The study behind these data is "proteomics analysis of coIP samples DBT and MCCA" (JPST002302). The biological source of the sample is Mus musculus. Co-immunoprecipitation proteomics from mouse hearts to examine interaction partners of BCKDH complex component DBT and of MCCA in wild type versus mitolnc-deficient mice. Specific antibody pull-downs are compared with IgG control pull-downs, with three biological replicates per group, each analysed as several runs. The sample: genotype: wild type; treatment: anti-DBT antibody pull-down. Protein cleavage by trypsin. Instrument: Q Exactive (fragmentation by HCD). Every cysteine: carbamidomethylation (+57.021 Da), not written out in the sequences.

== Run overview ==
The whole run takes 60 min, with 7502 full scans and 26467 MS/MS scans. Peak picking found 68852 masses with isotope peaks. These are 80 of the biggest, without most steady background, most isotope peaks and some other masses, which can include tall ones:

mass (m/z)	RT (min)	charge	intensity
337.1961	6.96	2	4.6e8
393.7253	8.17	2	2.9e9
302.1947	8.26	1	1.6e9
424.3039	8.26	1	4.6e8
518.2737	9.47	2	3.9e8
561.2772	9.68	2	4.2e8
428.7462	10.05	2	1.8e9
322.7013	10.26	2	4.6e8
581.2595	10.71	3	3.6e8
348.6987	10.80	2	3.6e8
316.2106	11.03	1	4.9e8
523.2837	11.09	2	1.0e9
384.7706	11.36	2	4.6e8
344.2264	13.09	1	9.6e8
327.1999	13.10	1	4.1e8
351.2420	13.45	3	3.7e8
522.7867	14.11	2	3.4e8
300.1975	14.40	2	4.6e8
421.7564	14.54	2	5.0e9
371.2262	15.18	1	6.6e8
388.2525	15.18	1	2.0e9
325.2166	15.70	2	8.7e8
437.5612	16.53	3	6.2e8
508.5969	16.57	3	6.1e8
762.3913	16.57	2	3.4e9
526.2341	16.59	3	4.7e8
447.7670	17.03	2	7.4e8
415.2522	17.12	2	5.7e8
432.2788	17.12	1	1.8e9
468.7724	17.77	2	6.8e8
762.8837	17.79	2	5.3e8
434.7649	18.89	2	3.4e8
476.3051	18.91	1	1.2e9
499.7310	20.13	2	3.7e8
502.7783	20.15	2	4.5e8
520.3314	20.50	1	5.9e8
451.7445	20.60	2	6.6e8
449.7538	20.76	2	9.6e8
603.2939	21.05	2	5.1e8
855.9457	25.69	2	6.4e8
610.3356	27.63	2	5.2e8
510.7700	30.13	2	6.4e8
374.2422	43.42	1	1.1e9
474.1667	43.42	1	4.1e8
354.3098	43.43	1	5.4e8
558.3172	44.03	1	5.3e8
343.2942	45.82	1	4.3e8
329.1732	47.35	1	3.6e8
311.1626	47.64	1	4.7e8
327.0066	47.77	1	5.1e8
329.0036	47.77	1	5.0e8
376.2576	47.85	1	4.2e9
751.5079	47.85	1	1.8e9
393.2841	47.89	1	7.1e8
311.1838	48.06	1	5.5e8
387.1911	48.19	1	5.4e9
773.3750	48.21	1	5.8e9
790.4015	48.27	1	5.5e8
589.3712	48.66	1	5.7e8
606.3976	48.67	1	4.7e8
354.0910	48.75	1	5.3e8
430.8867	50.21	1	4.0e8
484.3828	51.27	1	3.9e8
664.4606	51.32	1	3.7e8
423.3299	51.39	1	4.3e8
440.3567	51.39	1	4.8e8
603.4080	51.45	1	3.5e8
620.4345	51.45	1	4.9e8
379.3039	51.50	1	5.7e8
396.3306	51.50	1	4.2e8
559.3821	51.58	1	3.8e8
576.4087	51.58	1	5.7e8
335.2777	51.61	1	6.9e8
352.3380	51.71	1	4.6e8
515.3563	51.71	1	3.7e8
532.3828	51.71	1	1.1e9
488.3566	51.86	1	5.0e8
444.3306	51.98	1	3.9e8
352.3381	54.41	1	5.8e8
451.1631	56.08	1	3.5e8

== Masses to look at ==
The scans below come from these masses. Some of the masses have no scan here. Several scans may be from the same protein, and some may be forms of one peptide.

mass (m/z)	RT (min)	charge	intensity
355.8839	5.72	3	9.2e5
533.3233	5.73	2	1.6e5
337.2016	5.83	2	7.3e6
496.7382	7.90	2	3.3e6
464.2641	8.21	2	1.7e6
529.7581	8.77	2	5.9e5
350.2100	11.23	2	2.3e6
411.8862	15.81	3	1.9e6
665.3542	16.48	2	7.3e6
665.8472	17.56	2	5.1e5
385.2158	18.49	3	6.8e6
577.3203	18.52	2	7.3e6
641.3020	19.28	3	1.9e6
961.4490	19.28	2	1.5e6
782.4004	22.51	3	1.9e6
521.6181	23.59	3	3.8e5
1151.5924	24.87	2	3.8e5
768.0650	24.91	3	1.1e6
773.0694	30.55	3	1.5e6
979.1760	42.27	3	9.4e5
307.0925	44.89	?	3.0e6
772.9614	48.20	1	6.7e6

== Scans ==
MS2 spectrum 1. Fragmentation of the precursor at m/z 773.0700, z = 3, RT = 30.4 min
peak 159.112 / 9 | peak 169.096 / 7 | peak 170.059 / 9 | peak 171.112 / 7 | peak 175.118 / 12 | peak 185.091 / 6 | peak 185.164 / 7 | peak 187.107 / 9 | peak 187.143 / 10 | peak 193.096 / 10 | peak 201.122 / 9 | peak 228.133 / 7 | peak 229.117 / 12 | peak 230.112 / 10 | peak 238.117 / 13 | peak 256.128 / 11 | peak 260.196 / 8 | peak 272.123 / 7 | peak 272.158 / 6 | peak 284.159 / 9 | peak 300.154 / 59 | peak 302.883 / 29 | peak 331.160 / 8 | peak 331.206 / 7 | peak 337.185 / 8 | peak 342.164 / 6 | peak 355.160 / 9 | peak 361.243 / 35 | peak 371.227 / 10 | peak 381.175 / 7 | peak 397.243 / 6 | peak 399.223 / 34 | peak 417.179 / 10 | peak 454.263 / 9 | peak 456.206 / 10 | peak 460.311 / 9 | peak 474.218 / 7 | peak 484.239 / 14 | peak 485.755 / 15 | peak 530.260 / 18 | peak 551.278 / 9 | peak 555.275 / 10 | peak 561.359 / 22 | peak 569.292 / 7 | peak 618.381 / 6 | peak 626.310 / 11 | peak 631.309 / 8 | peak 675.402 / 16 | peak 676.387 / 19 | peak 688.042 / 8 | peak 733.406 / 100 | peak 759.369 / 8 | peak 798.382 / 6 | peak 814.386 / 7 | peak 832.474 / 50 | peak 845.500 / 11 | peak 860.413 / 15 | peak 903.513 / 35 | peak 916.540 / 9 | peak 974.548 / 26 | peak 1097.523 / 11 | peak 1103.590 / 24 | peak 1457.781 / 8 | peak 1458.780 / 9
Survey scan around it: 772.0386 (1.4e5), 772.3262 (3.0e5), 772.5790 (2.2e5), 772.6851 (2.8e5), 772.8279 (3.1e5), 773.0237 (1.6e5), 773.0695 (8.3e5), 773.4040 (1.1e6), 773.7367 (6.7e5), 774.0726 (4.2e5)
Best hit: ADIVMTQTPASVSEP[+15.9949]VGGTVTIK
Assignment confidence: favoured, 70%
Marked peaks: internal PAS-H2O 238.117, internal PAS 256.128, y2 260.196, a3 272.158, b3 300.154, internal TQT 331.160, internal EP[+15.9949]V 342.164, y3 361.243, a4 371.227, b4 399.223, y4 460.311, b5 530.260, y5 561.359, y6 618.381, b6 631.309, y7 675.402, b7 759.369, b8 860.413, b11-H2O 1097.523, y11 1103.590, y15 1457.781, y15 M+1 1458.780

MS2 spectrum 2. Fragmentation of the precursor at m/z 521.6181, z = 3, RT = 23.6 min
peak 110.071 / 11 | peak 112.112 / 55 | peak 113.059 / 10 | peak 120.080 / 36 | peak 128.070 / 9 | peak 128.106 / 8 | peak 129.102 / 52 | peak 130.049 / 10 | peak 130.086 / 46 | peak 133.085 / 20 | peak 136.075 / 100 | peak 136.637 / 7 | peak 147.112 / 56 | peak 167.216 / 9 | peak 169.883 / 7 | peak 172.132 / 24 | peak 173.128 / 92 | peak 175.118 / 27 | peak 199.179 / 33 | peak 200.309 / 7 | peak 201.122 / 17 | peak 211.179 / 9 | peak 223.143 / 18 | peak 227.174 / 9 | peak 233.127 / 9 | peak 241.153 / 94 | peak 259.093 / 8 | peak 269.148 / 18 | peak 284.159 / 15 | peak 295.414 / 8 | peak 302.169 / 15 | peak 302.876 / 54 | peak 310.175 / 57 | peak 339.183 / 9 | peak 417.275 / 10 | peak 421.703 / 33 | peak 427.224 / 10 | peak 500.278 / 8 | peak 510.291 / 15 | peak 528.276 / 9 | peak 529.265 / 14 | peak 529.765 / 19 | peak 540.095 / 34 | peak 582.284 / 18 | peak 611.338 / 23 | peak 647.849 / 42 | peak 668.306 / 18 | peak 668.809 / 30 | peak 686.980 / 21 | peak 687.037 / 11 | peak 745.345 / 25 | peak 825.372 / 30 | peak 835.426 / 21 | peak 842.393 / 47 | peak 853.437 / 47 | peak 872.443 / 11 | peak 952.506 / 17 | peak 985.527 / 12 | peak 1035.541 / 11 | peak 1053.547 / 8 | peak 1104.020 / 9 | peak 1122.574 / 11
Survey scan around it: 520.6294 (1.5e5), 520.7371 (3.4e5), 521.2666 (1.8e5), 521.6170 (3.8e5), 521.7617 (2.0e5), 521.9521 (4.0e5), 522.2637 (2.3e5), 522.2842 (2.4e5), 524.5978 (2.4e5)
Best hit: [+26.0157]-ELIREEGVTSLYK
Assignment confidence: favoured, 75%
From: Mitochondrial carnitine/acylcarnitine carrier protein (Slc25a20, Q9Z2Z6), if the peptide is right
Marked peaks: a1 128.070, y1-H2O 129.102, y1-NH3 130.086, imm(Y) 136.075, y1 147.112, a2 241.153, b2 269.148, internal TSL-H2O 284.159, internal TSL 302.169, y2 310.175, b7++ 427.224, y4 510.291, internal IREE 528.276, y5 611.338, y11++ 647.849, b7-H2O 835.426, b7 853.437, b8 952.506, b9-H2O 1035.541, b9 1053.547, b10-H2O 1122.574

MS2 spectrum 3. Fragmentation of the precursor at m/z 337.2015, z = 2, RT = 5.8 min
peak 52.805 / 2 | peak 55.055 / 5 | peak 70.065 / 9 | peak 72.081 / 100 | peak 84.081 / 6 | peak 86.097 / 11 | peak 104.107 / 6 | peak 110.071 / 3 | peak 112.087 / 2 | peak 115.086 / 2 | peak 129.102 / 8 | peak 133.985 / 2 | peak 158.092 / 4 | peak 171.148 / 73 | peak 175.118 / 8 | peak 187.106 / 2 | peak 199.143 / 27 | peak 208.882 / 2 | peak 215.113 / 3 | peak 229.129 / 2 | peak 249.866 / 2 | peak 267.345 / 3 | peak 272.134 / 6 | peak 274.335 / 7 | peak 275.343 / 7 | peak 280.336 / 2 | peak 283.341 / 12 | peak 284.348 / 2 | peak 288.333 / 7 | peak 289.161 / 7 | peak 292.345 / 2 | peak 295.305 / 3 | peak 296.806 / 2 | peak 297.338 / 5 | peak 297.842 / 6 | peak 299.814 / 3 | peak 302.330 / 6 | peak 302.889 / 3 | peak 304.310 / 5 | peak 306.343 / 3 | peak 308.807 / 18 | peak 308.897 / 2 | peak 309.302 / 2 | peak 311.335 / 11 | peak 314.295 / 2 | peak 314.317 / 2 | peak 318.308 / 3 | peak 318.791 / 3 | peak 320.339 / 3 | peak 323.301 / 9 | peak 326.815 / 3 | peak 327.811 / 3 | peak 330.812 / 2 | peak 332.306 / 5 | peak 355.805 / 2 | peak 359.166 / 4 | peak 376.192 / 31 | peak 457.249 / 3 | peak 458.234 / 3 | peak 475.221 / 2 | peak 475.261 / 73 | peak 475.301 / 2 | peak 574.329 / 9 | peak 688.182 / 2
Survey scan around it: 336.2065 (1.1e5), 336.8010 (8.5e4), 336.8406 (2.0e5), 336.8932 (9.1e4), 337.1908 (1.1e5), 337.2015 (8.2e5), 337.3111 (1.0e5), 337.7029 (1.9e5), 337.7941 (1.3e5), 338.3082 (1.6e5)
Best hit: VVVSGGR
Assignment confidence: secure, 98%
From: Electron transfer flavoprotein subunit alpha, mitochondrial (Etfa, Q99LC5)
Marked peaks: imm(V) 72.081, imm(R-NH3) 112.087, y1-NH3 158.092, a2 171.148, y1 175.118, internal VS 187.106, b2 199.143, y2-NH3 215.113, y5-H2O++ 229.129, y3-NH3 272.134, y3 289.161, y4-NH3 359.166, y4 376.192, y5-H2O 457.249, y5-NH3 458.234, y5 475.261, y6 574.329

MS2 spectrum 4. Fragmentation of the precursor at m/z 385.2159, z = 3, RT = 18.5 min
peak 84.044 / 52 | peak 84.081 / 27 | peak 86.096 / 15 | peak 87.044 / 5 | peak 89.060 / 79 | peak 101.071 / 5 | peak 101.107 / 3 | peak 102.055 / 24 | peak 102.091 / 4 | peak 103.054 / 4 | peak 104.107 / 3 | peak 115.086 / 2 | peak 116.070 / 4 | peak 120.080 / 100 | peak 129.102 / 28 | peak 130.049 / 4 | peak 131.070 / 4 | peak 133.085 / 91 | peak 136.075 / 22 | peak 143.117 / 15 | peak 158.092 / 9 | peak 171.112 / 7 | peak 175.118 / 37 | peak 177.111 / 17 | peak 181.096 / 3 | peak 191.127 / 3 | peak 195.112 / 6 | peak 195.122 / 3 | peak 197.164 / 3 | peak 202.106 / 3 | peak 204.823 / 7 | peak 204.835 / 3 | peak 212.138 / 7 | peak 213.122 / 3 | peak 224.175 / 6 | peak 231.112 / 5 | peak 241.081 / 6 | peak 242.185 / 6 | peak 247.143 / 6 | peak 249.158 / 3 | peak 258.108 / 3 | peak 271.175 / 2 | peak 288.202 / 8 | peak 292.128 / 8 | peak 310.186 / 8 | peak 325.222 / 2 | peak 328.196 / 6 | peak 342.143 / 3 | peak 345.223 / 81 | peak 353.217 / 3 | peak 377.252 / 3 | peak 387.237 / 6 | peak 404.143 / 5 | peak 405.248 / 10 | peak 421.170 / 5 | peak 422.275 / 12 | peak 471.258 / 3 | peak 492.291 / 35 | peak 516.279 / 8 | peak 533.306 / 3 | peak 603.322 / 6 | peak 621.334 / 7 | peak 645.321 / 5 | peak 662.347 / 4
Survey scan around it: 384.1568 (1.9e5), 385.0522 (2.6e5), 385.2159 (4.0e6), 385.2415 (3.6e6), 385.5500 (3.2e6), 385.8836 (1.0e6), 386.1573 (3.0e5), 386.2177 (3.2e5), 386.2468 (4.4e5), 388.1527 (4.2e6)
Best hit: KLYQEFGIR
Assignment confidence: secure, 99%
From: Mitochondrial carnitine/acylcarnitine carrier protein (Slc25a20, Q9Z2Z6)
Marked peaks: imm(E-H2O) 84.044, imm(K-NH3) 84.081, imm(L/I) 86.096, imm(Q) 101.071, a1 101.107, imm(E) 102.055, imm(F) 120.080, imm(Y) 136.075, internal GI-CO 143.117, y1-NH3 158.092, internal GI 171.112, y1 175.118, b2-H2O 224.175, b2 242.185, internal QE 258.108, y2-NH3 271.175, y2 288.202, internal YQ 292.128, y3-NH3 328.196, y3 345.223, a3 377.252, b3-H2O 387.237, b3 405.248, internal YQE 421.170, y4 492.291, b4-NH3 516.279, b4 533.306, y5-H2O 603.322, y5 621.334, b5-NH3 645.321, b5 662.347

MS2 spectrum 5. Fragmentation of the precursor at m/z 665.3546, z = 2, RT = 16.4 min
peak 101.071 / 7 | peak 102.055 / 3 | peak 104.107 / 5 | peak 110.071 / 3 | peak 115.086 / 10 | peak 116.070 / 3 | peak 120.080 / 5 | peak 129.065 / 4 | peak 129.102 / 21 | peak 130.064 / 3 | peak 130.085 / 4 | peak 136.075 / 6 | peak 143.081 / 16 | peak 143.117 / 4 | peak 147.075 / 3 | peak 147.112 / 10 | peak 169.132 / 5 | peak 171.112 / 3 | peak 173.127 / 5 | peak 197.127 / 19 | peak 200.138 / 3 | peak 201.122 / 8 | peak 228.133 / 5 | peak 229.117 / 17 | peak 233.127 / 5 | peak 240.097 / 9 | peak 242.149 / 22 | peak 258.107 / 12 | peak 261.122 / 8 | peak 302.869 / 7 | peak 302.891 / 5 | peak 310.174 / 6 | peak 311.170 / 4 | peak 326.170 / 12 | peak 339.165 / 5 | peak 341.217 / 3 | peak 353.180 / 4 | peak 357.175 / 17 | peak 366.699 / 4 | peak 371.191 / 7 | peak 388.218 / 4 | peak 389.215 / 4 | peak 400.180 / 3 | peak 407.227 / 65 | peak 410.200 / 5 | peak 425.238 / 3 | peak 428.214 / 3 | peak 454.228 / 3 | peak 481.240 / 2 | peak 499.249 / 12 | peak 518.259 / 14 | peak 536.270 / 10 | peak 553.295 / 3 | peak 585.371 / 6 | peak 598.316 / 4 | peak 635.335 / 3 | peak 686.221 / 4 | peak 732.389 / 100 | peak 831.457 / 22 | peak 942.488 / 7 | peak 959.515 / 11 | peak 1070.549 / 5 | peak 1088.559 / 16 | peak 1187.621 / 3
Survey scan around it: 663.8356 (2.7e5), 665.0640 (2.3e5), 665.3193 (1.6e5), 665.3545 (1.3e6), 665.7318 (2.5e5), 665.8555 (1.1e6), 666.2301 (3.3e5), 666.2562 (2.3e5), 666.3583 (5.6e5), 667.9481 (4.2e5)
Best hit: AAVEQVPVEPYK
Assignment confidence: secure, 99%
From: 2-oxoisovalerate dehydrogenase subunit beta, mitochondrial (Bckdhb, Q6P3A8)
Marked peaks: imm(Q) 101.071, imm(E) 102.055, a2 115.086, y1-H2O 129.102, y1-NH3 130.085, imm(Y) 136.075, b2 143.081, internal AV-CO 143.117, y1 147.112, internal VP-CO 169.132, internal AV 171.112, internal VP 197.127, internal QV-CO 200.138, internal VE-CO 201.122, internal QV 228.133, internal VE 229.117, internal PY-CO 233.127, internal EQ-H2O 240.097, b3 242.149, internal EQ 258.107, internal PY 261.122, y2 310.174, internal PVE 326.170, internal VEQ-H2O 339.165, b4-H2O 353.180, internal VEQ 357.175, y6++ 366.699, b4 371.191, y3-H2O 389.215, y3 407.227, internal VPVE 425.238, internal AVEQ 428.214, internal EQVP 454.228, b5-H2O 481.240, b5 499.249, y4-H2O 518.259, y4 536.270, b6 598.316, y5 635.335, y6 732.389, y7 831.457, y8-NH3 942.488, y8 959.515, y9-H2O 1070.549, y9 1088.559, y10 1187.621

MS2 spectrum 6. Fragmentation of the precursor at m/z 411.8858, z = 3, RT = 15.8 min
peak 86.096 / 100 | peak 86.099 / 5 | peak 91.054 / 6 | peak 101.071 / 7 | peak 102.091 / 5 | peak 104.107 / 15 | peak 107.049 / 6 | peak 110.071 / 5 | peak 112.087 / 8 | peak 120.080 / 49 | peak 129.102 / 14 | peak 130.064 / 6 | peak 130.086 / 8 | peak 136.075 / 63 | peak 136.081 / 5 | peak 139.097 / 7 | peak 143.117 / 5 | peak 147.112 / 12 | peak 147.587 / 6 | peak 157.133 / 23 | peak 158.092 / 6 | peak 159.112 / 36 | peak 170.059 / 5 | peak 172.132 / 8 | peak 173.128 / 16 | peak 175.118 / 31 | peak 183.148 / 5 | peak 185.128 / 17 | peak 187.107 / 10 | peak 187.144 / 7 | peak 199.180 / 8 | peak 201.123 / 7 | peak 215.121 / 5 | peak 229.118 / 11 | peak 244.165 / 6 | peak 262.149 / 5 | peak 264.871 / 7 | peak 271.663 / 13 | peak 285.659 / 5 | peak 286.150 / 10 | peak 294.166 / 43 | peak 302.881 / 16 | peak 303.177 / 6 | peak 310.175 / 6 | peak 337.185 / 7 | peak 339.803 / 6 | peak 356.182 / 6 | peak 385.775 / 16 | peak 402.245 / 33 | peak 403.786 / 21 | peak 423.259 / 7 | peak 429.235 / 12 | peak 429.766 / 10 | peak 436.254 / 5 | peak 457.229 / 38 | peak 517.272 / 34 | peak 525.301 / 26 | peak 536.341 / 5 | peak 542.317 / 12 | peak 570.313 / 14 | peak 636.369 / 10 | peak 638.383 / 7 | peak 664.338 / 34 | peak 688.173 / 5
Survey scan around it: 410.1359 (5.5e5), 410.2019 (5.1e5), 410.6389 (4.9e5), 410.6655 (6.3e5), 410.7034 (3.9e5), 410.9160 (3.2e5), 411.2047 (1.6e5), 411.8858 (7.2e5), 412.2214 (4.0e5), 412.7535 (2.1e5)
Best hit: RHYLFDVQR
Assignment confidence: secure, 99%
From: ATP synthase peripheral stalk subunit b, mitochondrial (Atp5pb, Q9CQQ7)
Marked peaks: imm(L/I) 86.096, imm(Q) 101.071, imm(H) 110.071, imm(R-NH3) 112.087, imm(F) 120.080, imm(Y) 136.075, b2++ 147.587, y1-NH3 158.092, y1 175.118, b3++ 229.118, b4++ 285.659, y2-NH3 286.150, b2 294.166, y2 303.177, y3 402.245, a3 429.235, b3 457.229, y4 517.272, a4 542.317, b4 570.313, y5 664.338

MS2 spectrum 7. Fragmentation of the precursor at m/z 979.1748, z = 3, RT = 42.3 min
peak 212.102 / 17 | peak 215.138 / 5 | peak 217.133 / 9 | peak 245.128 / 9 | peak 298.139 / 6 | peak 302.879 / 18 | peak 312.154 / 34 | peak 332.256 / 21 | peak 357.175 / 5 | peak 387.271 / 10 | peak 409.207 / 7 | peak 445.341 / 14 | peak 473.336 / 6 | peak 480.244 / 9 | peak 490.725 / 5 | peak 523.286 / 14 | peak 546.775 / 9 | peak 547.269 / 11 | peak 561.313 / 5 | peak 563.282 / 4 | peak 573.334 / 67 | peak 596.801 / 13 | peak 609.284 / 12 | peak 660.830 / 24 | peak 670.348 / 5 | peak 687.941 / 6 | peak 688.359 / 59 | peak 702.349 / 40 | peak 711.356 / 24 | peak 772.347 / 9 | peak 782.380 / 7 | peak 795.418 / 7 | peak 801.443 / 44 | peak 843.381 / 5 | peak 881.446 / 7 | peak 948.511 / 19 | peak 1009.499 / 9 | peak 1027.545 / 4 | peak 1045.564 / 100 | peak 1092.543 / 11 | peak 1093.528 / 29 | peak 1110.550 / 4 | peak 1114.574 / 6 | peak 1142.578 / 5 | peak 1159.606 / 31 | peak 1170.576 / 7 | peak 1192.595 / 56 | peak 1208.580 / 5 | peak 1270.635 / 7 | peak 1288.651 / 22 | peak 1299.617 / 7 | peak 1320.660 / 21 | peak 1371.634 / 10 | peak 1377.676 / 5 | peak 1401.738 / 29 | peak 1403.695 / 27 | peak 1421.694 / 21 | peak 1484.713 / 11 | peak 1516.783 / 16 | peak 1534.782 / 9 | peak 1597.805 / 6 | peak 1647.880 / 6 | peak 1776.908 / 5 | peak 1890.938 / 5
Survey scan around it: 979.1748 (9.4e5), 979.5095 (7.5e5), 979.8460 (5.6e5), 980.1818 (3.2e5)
Best hit: unassigned

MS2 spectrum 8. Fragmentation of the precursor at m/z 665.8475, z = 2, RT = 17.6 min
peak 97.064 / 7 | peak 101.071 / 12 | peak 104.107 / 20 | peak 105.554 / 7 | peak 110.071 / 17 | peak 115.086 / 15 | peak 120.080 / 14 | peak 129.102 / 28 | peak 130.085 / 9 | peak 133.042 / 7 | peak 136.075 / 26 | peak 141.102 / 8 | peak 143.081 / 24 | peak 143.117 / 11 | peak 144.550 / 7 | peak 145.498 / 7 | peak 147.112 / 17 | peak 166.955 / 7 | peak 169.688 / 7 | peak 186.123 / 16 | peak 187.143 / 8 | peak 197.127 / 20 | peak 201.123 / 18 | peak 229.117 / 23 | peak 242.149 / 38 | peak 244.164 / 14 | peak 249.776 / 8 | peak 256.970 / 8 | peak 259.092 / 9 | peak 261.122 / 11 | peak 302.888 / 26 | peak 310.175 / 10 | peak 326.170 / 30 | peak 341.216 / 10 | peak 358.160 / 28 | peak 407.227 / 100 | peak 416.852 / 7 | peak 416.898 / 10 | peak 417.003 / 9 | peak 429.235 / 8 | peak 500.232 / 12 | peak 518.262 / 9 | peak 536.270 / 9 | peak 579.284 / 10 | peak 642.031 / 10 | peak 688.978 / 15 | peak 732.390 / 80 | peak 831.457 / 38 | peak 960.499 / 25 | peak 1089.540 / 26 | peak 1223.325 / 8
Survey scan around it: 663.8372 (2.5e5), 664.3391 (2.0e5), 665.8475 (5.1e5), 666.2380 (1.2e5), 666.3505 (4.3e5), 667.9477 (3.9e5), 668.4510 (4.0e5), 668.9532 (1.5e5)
Against scan 5, the neutral mass is about 0.99 Da heavier. The peaks in common include scan 5's b2, b3, y1, y2, y3, y4, y6 and y7. Shifted by that mass: scan 5's b5 to 500.232, y8 to 960.499, y9 to 1089.540.
Best hit: AAVEQ[+0.9840]VPVEPYK
Assignment confidence: secure, 99%
From: 2-oxoisovalerate dehydrogenase subunit beta, mitochondrial (Bckdhb, Q6P3A8)
Marked peaks: a2 115.086, y1-H2O 129.102, y1-NH3 130.085, imm(Y) 136.075, b2 143.081, y1 147.112, internal VP 197.127, internal VE-CO 201.123, internal VE 229.117, b3 242.149, internal EQ[+0.9840] 259.092, internal PY 261.122, y2 310.175, internal Q[+0.9840]VP 326.170, internal VEQ[+0.9840] 358.160, y3 407.227, b5 500.232, y4-H2O 518.262, y4 536.270, y6 732.390, y7 831.457, y8 960.499, y9 1089.540

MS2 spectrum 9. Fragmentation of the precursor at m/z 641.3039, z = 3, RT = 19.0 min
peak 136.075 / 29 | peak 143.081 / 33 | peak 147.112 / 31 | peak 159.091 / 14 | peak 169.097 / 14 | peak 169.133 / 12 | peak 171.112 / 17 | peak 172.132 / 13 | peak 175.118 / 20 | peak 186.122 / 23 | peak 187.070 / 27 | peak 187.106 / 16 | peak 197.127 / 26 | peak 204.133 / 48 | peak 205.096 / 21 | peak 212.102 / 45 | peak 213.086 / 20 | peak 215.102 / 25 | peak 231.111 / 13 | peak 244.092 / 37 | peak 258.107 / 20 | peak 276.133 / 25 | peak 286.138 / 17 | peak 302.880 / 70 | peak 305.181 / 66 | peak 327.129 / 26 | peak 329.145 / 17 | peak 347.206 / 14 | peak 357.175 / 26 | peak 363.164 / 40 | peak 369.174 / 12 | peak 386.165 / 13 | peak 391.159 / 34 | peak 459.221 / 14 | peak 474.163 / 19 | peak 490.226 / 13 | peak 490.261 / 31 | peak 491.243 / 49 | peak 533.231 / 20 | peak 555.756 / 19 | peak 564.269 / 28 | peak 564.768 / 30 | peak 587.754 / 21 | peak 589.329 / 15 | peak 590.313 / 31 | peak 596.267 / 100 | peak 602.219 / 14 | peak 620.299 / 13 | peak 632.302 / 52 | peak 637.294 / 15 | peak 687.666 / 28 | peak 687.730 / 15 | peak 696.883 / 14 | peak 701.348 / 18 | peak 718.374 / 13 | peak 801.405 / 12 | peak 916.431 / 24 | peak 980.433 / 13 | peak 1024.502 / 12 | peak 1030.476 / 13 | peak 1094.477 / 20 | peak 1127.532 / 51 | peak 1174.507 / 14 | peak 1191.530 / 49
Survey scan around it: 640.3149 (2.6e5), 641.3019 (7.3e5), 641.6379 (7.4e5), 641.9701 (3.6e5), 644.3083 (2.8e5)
Best hit: AAVDAGFVPNDM[+15.9949]QVGQ[+0.9840]TGK
Assignment confidence: probable, 90%
Alternative assignments: AAVDAGFVPNDM[+15.9949]Q[+0.9840]VGQTGK (outside chance, 5%)
Too few site-determining ions to place the modification firmly.
From: Electron transfer flavoprotein subunit alpha, mitochondrial (Etfa, Q99LC5)
Marked peaks for the leading candidate: b2 143.081, y1 147.112, y2-H2O 186.122, y2-NH3 187.106, y2 204.133, internal DAG 244.092, internal AGF 276.133, internal AVD 286.138, y3 305.181, internal PND 327.129, b4 357.175, internal DAGF 391.159, internal PNDM[+15.9949] 474.163, y5 491.243, y11-CH4SO++ 564.269, y11-CH4SO++ M+1 564.768, y11-NH3++ 587.754, y6 590.313, y11++ 596.267, internal PNDM[+15.9949]Q 602.219, b7 632.302, y12-NH3++ 637.294, y7-NH3 701.348, y7 718.374, y8-CH4SO 801.405, y9-CH4SO 916.431, y9 980.433, y10-CH4SO 1030.476, y10 1094.477, y11-CH4SO 1127.532, y11-NH3 1174.507, y11 1191.530

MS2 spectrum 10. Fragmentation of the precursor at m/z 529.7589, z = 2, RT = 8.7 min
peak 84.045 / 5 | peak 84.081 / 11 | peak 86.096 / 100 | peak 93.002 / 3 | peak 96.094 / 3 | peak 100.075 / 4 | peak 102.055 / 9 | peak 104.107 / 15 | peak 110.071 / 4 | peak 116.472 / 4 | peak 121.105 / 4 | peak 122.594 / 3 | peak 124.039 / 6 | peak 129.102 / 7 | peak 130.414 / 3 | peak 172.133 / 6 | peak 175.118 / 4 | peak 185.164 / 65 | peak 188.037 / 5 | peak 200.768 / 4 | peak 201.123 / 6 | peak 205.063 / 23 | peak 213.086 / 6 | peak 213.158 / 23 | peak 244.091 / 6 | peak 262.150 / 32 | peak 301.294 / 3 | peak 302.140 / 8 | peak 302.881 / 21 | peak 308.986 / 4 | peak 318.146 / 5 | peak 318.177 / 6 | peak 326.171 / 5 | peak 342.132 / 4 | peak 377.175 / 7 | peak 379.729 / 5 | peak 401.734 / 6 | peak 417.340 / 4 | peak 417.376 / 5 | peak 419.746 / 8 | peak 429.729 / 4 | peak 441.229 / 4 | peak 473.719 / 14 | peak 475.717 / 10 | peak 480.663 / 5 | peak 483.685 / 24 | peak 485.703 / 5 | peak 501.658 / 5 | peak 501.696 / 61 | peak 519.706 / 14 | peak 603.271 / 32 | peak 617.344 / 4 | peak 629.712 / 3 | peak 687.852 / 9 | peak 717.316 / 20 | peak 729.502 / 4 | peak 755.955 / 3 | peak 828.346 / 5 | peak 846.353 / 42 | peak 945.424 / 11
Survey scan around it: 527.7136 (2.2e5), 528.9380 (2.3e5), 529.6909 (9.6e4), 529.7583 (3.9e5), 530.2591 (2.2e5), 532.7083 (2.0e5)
Best hit: IVENPEDSR
Assignment confidence: secure, 99%
From: Small ribosomal subunit protein uS15m (Mrps15, Q9DC71)
Marked peaks: imm(E-H2O) 84.045, imm(L/I) 86.096, imm(E) 102.055, y1 175.118, a2 185.164, b2 213.158, internal EN 244.091, y2 262.150, y5++ 302.140, y3 377.175, y5 603.271, y6 717.316, y7-H2O 828.346, y7 846.353, y8 945.424

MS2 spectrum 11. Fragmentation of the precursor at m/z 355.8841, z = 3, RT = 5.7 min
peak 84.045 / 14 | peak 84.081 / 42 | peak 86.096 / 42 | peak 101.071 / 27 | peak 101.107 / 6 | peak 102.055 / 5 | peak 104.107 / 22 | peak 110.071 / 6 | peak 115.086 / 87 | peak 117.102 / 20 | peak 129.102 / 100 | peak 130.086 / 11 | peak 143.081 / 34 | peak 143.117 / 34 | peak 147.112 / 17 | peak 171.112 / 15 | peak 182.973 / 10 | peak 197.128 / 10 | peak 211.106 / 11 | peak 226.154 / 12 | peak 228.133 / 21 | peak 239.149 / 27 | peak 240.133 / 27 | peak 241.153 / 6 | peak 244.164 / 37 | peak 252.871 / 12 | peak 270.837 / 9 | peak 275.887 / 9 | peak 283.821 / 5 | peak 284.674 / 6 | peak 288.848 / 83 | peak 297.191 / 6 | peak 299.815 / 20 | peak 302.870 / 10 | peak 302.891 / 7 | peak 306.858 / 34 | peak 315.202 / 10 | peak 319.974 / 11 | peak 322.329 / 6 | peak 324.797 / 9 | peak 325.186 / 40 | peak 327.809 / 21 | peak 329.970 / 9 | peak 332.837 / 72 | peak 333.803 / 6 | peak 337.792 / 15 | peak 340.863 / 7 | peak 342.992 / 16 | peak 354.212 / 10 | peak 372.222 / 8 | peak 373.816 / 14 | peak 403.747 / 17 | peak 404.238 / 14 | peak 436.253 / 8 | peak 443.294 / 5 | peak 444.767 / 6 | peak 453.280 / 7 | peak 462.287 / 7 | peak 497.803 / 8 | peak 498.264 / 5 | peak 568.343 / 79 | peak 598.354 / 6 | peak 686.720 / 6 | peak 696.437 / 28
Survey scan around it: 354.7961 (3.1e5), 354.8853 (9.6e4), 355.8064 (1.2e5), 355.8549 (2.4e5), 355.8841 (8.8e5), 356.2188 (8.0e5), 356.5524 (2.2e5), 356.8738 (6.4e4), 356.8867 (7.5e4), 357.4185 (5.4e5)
Best hit: AAVQKPVQPK
Assignment confidence: secure, 99%
From: Small ribosomal subunit protein uS15m (Mrps15, Q9DC71)
Marked peaks: imm(Q-NH3) 84.045, imm(K-NH3) 84.081, imm(Q) 101.071, imm(K) 101.107, a2 115.086, y1-H2O 129.102, y1-NH3 130.086, b2 143.081, y1 147.112, y2-H2O 226.154, y2 244.164, y5++ 284.674, internal PVQ 325.186, y3-H2O 354.212, y3 372.222, y7-NH3++ 404.238, y4-H2O 453.280, y8++ 462.287, y9++ 497.803, y5 568.343, y6 696.437

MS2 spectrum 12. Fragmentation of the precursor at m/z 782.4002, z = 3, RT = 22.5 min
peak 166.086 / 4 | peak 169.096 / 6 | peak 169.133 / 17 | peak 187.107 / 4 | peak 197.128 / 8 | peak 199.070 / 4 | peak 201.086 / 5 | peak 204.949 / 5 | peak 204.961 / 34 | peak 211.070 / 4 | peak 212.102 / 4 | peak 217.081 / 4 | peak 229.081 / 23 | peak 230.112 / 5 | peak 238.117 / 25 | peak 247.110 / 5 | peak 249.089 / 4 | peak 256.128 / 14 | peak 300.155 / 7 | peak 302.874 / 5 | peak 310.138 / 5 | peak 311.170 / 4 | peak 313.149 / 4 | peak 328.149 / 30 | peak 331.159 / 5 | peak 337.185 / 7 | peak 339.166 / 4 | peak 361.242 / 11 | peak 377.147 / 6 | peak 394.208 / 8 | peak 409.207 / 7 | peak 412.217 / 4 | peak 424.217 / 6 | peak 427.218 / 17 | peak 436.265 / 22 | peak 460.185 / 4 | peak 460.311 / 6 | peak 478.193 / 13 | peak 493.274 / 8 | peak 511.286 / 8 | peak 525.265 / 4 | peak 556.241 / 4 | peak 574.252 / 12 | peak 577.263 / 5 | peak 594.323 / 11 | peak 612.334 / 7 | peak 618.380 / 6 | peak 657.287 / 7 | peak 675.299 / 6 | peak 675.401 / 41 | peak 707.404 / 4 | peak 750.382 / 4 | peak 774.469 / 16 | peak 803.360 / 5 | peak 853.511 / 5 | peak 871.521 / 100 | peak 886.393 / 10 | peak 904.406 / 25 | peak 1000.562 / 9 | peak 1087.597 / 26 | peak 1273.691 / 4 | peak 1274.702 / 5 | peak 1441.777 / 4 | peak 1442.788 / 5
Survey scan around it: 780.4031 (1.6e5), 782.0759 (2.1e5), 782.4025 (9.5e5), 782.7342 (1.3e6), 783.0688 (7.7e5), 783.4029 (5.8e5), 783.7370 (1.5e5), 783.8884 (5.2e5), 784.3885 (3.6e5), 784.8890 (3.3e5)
Best hit: [+27.9949]-ADIVM[+15.9949]TQTPASVSEPVGGTVTIK
Assignment confidence: favoured, 80%
Marked peaks: internal PA 169.096, internal PV-CO 169.133, internal SV 187.107, internal PV 197.128, internal SE-H2O 199.070, internal TQ-H2O 212.102, internal SE 217.081, internal TQ 230.112, internal PAS-H2O 238.117, internal VM[+15.9949] 247.110, internal M[+15.9949]T 249.089, internal PAS 256.128, a3 300.155, b3-H2O 310.138, internal PVGG 311.170, internal TQT-H2O 313.149, b3 328.149, internal TQT 331.159, y3 361.242, internal M[+15.9949]TQ 377.147, b4-H2O 409.207, internal PVGGT 412.217, b4 427.218, y9++ 436.265, y4 460.311, internal M[+15.9949]TQT 478.193, internal PVGGTV 511.286, b5-H2O 556.241, b5 574.252, y6 618.380, b6-H2O 657.287, b6 675.299, y7 675.401, y8 774.469, b7 803.360, y9-H2O 853.511, y9 871.521, b8-H2O 886.393, b8 904.406, y10 1000.562, y11 1087.597, y13 1273.691, y13 M+1 1274.702, y15 1441.777, y15 M+1 1442.788

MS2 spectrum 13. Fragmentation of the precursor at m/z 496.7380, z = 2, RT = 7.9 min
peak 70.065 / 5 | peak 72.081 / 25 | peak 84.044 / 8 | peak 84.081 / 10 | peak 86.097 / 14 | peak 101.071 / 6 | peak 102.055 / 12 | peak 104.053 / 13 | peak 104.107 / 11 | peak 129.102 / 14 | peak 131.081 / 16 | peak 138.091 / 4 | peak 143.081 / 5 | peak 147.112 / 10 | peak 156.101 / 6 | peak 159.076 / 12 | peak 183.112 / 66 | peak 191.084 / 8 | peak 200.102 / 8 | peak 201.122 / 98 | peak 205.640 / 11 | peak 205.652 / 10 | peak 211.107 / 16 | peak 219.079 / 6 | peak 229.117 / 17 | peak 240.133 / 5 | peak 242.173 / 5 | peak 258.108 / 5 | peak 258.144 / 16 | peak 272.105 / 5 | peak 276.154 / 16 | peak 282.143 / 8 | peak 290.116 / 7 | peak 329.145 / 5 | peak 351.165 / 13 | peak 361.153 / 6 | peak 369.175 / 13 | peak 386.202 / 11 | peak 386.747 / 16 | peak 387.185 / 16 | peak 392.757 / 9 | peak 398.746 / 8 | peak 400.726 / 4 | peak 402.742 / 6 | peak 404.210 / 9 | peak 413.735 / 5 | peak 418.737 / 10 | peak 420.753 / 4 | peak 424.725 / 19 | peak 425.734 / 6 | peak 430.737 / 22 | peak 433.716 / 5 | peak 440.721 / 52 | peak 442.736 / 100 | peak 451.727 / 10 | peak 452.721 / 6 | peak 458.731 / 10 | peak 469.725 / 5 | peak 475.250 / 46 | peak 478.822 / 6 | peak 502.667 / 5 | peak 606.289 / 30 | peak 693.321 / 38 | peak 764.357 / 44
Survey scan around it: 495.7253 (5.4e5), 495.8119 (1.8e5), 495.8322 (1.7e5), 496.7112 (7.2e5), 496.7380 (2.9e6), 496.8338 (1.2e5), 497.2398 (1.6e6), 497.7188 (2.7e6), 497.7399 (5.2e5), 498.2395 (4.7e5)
Best hit: EVASMAQEK
Assignment confidence: secure, 99%
From: 2-oxoisovalerate dehydrogenase subunit beta, mitochondrial (Bckdhb, Q6P3A8)
Marked peaks: imm(V) 72.081, imm(E-H2O) 84.044, imm(K-NH3) 84.081, imm(Q) 101.071, a1 102.055, imm(M) 104.053, y1-H2O 129.102, internal AS-CO 131.081, y1 147.112, internal AS 159.076, internal SM-CO 191.084, internal AQ 200.102, a2 201.122, b2-H2O 211.107, internal SM 219.079, b2 229.117, internal QE 258.108, y2-H2O 258.144, internal ASM-H2O 272.105, y2 276.154, b3-H2O 282.143, internal ASM 290.116, internal AQE 329.145, internal ASMA 361.153, b4-H2O 369.175, y3-H2O 386.202, b4 387.185, y3 404.210, y4 475.250, y5 606.289, y6 693.321, y7 764.357

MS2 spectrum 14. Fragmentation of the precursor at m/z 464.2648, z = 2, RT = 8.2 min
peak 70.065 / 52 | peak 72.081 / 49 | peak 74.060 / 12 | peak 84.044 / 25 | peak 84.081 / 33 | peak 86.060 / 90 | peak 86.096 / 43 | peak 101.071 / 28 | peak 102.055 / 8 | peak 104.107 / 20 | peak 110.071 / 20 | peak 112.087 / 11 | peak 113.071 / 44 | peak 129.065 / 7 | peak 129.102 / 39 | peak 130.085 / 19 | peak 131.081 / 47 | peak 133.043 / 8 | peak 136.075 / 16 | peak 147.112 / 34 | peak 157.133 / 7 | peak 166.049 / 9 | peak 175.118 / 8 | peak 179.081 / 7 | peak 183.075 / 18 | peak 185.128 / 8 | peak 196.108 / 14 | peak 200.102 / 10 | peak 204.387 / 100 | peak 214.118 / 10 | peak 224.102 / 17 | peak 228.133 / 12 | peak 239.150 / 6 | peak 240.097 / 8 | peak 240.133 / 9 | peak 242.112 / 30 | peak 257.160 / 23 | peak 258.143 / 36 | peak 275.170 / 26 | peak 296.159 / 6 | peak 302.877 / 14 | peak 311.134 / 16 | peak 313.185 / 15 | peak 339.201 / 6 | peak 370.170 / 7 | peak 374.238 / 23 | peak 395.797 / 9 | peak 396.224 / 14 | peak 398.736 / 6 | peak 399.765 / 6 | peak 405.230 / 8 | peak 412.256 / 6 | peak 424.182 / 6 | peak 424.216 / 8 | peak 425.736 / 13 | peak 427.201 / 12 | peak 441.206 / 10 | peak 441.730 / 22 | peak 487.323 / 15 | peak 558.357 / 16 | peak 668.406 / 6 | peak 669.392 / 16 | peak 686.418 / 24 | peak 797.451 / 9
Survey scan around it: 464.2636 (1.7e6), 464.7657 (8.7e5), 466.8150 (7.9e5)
Best hit: [+42.0106]-AQQALVQK
Assignment confidence: probable, 85%
From: ATP synthase peripheral stalk subunit b, mitochondrial (Atp5pb, Q9CQQ7)
Marked peaks: imm(V) 72.081, imm(Q-NH3) 84.044, imm(K-NH3) 84.081, a1 86.060, imm(L/I) 86.096, imm(Q) 101.071, y1-H2O 129.102, y1-NH3 130.085, y1 147.112, a2 214.118, b2-H2O 224.102, b2 242.112, y2-H2O 257.160, y2-NH3 258.143, y2 275.170, internal QAL 313.185, b3 370.170, y3 374.238, internal QALV 412.256, b4-NH3 424.182, b4 441.206, y4 487.323, y5 558.357, y6-NH3 669.392, y6 686.418, y7-NH3 797.451

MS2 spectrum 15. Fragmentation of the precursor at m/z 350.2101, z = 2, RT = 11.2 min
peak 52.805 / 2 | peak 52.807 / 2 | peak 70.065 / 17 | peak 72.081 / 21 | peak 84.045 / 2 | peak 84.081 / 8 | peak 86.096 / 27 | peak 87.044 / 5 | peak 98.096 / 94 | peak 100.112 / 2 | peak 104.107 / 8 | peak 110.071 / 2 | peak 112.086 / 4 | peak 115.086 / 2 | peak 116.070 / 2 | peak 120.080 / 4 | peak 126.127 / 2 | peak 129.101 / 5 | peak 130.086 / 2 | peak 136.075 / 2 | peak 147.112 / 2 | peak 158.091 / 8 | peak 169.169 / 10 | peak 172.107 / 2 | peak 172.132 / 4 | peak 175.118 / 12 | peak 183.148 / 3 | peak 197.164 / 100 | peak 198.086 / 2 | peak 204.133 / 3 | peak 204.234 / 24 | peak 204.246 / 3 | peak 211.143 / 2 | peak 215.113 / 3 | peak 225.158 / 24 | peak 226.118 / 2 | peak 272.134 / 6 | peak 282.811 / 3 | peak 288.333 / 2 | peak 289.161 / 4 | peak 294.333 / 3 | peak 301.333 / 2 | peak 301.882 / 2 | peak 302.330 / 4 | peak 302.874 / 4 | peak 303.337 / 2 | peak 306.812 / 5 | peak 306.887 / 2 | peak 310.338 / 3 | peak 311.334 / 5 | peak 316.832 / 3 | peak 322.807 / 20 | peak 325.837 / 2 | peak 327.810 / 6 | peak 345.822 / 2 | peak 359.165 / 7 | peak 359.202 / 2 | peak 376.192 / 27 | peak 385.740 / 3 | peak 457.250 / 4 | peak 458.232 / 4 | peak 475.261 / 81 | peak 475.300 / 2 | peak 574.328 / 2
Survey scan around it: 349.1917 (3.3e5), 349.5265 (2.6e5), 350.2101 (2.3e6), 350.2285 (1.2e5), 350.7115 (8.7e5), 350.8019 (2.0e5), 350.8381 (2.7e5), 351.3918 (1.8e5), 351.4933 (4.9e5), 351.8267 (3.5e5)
Compared with scan 3, the neutral mass is about 26.02 Da heavier. Shared peaks include that scan's y1, y3, y4, y5 and y6. Moved by the same mass: that scan's b2 to 225.158.
Best hit: [+26.0157]-VVVSGGR
Assignment confidence: probable, 85%
From: Electron transfer flavoprotein subunit alpha, mitochondrial (Etfa, Q99LC5)
Marked peaks: imm(V) 72.081, a1 98.096, imm(R-NH3) 112.086, y1-NH3 158.091, y1 175.118, a2 197.164, y2-NH3 215.113, b2 225.158, y3-NH3 272.134, y3 289.161, y4-NH3 359.165, y4 376.192, y5-H2O 457.250, y5-NH3 458.232, y5 475.261, y6 574.328

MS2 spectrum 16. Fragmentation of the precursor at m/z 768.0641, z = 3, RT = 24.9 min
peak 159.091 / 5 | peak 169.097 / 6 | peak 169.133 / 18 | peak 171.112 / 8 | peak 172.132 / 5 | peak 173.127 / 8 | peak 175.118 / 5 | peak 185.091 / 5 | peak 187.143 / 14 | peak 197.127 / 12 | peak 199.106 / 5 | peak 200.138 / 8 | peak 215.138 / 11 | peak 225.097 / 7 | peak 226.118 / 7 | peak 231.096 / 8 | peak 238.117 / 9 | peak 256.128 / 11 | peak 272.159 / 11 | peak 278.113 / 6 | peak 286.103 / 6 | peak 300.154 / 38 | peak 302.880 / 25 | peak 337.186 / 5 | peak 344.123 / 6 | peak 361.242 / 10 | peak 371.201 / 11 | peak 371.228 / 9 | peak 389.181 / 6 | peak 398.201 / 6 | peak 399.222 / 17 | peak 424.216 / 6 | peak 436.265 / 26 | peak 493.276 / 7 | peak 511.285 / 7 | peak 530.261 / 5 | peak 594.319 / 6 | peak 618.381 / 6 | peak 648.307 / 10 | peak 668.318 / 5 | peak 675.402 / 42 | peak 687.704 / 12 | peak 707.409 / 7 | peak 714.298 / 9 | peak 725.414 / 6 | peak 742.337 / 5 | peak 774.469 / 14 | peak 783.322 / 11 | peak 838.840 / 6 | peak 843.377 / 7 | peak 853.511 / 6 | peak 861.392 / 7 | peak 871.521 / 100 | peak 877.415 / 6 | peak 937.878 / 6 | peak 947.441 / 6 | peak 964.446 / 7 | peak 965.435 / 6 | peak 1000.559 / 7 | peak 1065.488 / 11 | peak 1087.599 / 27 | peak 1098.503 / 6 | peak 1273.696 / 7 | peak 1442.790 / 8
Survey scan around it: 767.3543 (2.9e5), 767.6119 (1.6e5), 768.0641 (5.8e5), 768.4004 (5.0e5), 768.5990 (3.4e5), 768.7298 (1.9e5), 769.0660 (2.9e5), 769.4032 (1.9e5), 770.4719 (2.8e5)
Best hit: ADIVMTQ[+0.9840]TPASVSEPVGGTVTIK
Assignment confidence: probable, 95%
Marked peaks: internal PA 169.097, internal PV-CO 169.133, internal TP-CO 171.112, internal TI-CO 187.143, internal PV 197.127, internal TP 199.106, internal TI 215.138, internal TQ[+0.9840] 231.096, internal PAS-H2O 238.117, internal PAS 256.128, a3 272.159, b3 300.154, y3 361.242, a4 371.228, b4 399.222, y9++ 436.265, internal PVGGTV 511.285, b5 530.261, y6 618.381, y7 675.402, b7-H2O 742.337, y8 774.469, y9-H2O 853.511, b8 861.392, y9 871.521, y10 1000.559, y11 1087.599, b11-H2O 1098.503, y13 1273.696

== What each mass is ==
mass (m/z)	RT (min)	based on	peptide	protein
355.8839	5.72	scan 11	AAVQKPVQPK	Mrps15
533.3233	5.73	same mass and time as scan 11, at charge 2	AAVQKPVQPK	Mrps15
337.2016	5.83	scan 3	VVVSGGR	Etfa
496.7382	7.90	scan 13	EVASMAQEK	Bckdhb
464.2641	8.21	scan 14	[+42.0106]-AQQALVQK	Atp5pb
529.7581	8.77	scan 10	IVENPEDSR	Mrps15
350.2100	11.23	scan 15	[+26.0157]-VVVSGGR	Etfa
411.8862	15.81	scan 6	RHYLFDVQR	Atp5pb
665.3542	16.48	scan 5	AAVEQVPVEPYK	Bckdhb
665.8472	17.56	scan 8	AAVEQ[+0.9840]VPVEPYK	Bckdhb
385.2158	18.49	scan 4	KLYQEFGIR	Slc25a20
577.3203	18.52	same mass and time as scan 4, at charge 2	KLYQEFGIR	Slc25a20
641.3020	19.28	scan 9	AAVDAGFVPNDM[+15.9949]QVGQ[+0.9840]TGK (site uncertain)	Etfa
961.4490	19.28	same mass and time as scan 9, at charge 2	AAVDAGFVPNDM[+15.9949]QVGQ[+0.9840]TGK (site uncertain)	Etfa
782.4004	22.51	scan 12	[+27.9949]-ADIVM[+15.9949]TQTPASVSEPVGGTVTIK (uncertain)	-
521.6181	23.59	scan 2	[+26.0157]-ELIREEGVTSLYK (uncertain)	Slc25a20, if the peptide is right
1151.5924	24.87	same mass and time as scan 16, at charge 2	ADIVMTQ[+0.9840]TPASVSEPVGGTVTIK	-
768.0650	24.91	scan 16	ADIVMTQ[+0.9840]TPASVSEPVGGTVTIK	-
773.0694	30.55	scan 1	ADIVMTQTPASVSEP[+15.9949]VGGTVTIK (uncertain)	-
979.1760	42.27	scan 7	unknown	-
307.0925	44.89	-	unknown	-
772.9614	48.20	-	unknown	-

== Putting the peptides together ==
- Scans 3, 9 and 15: 2 peptides of Electron transfer flavoprotein subunit alpha, mitochondrial (Etfa, Q99LC5). These scans cover residues 217-223 and 250-268 of its 333 residues.
- Scans 5, 8 and 13: 2 peptides of 2-oxoisovalerate dehydrogenase subunit beta, mitochondrial (Bckdhb, Q6P3A8). These scans cover residues 244-255 and 284-292 of its 390 residues.
- Scans 6 and 14: 2 peptides of ATP synthase peripheral stalk subunit b, mitochondrial (Atp5pb, Q9CQQ7). These scans cover residues 155-171 of its 256 residues.
- Scans 10 and 11: 2 peptides of Small ribosomal subunit protein uS15m (Mrps15, Q9DC71). These scans cover residues 53-62 and 116-124 of its 258 residues.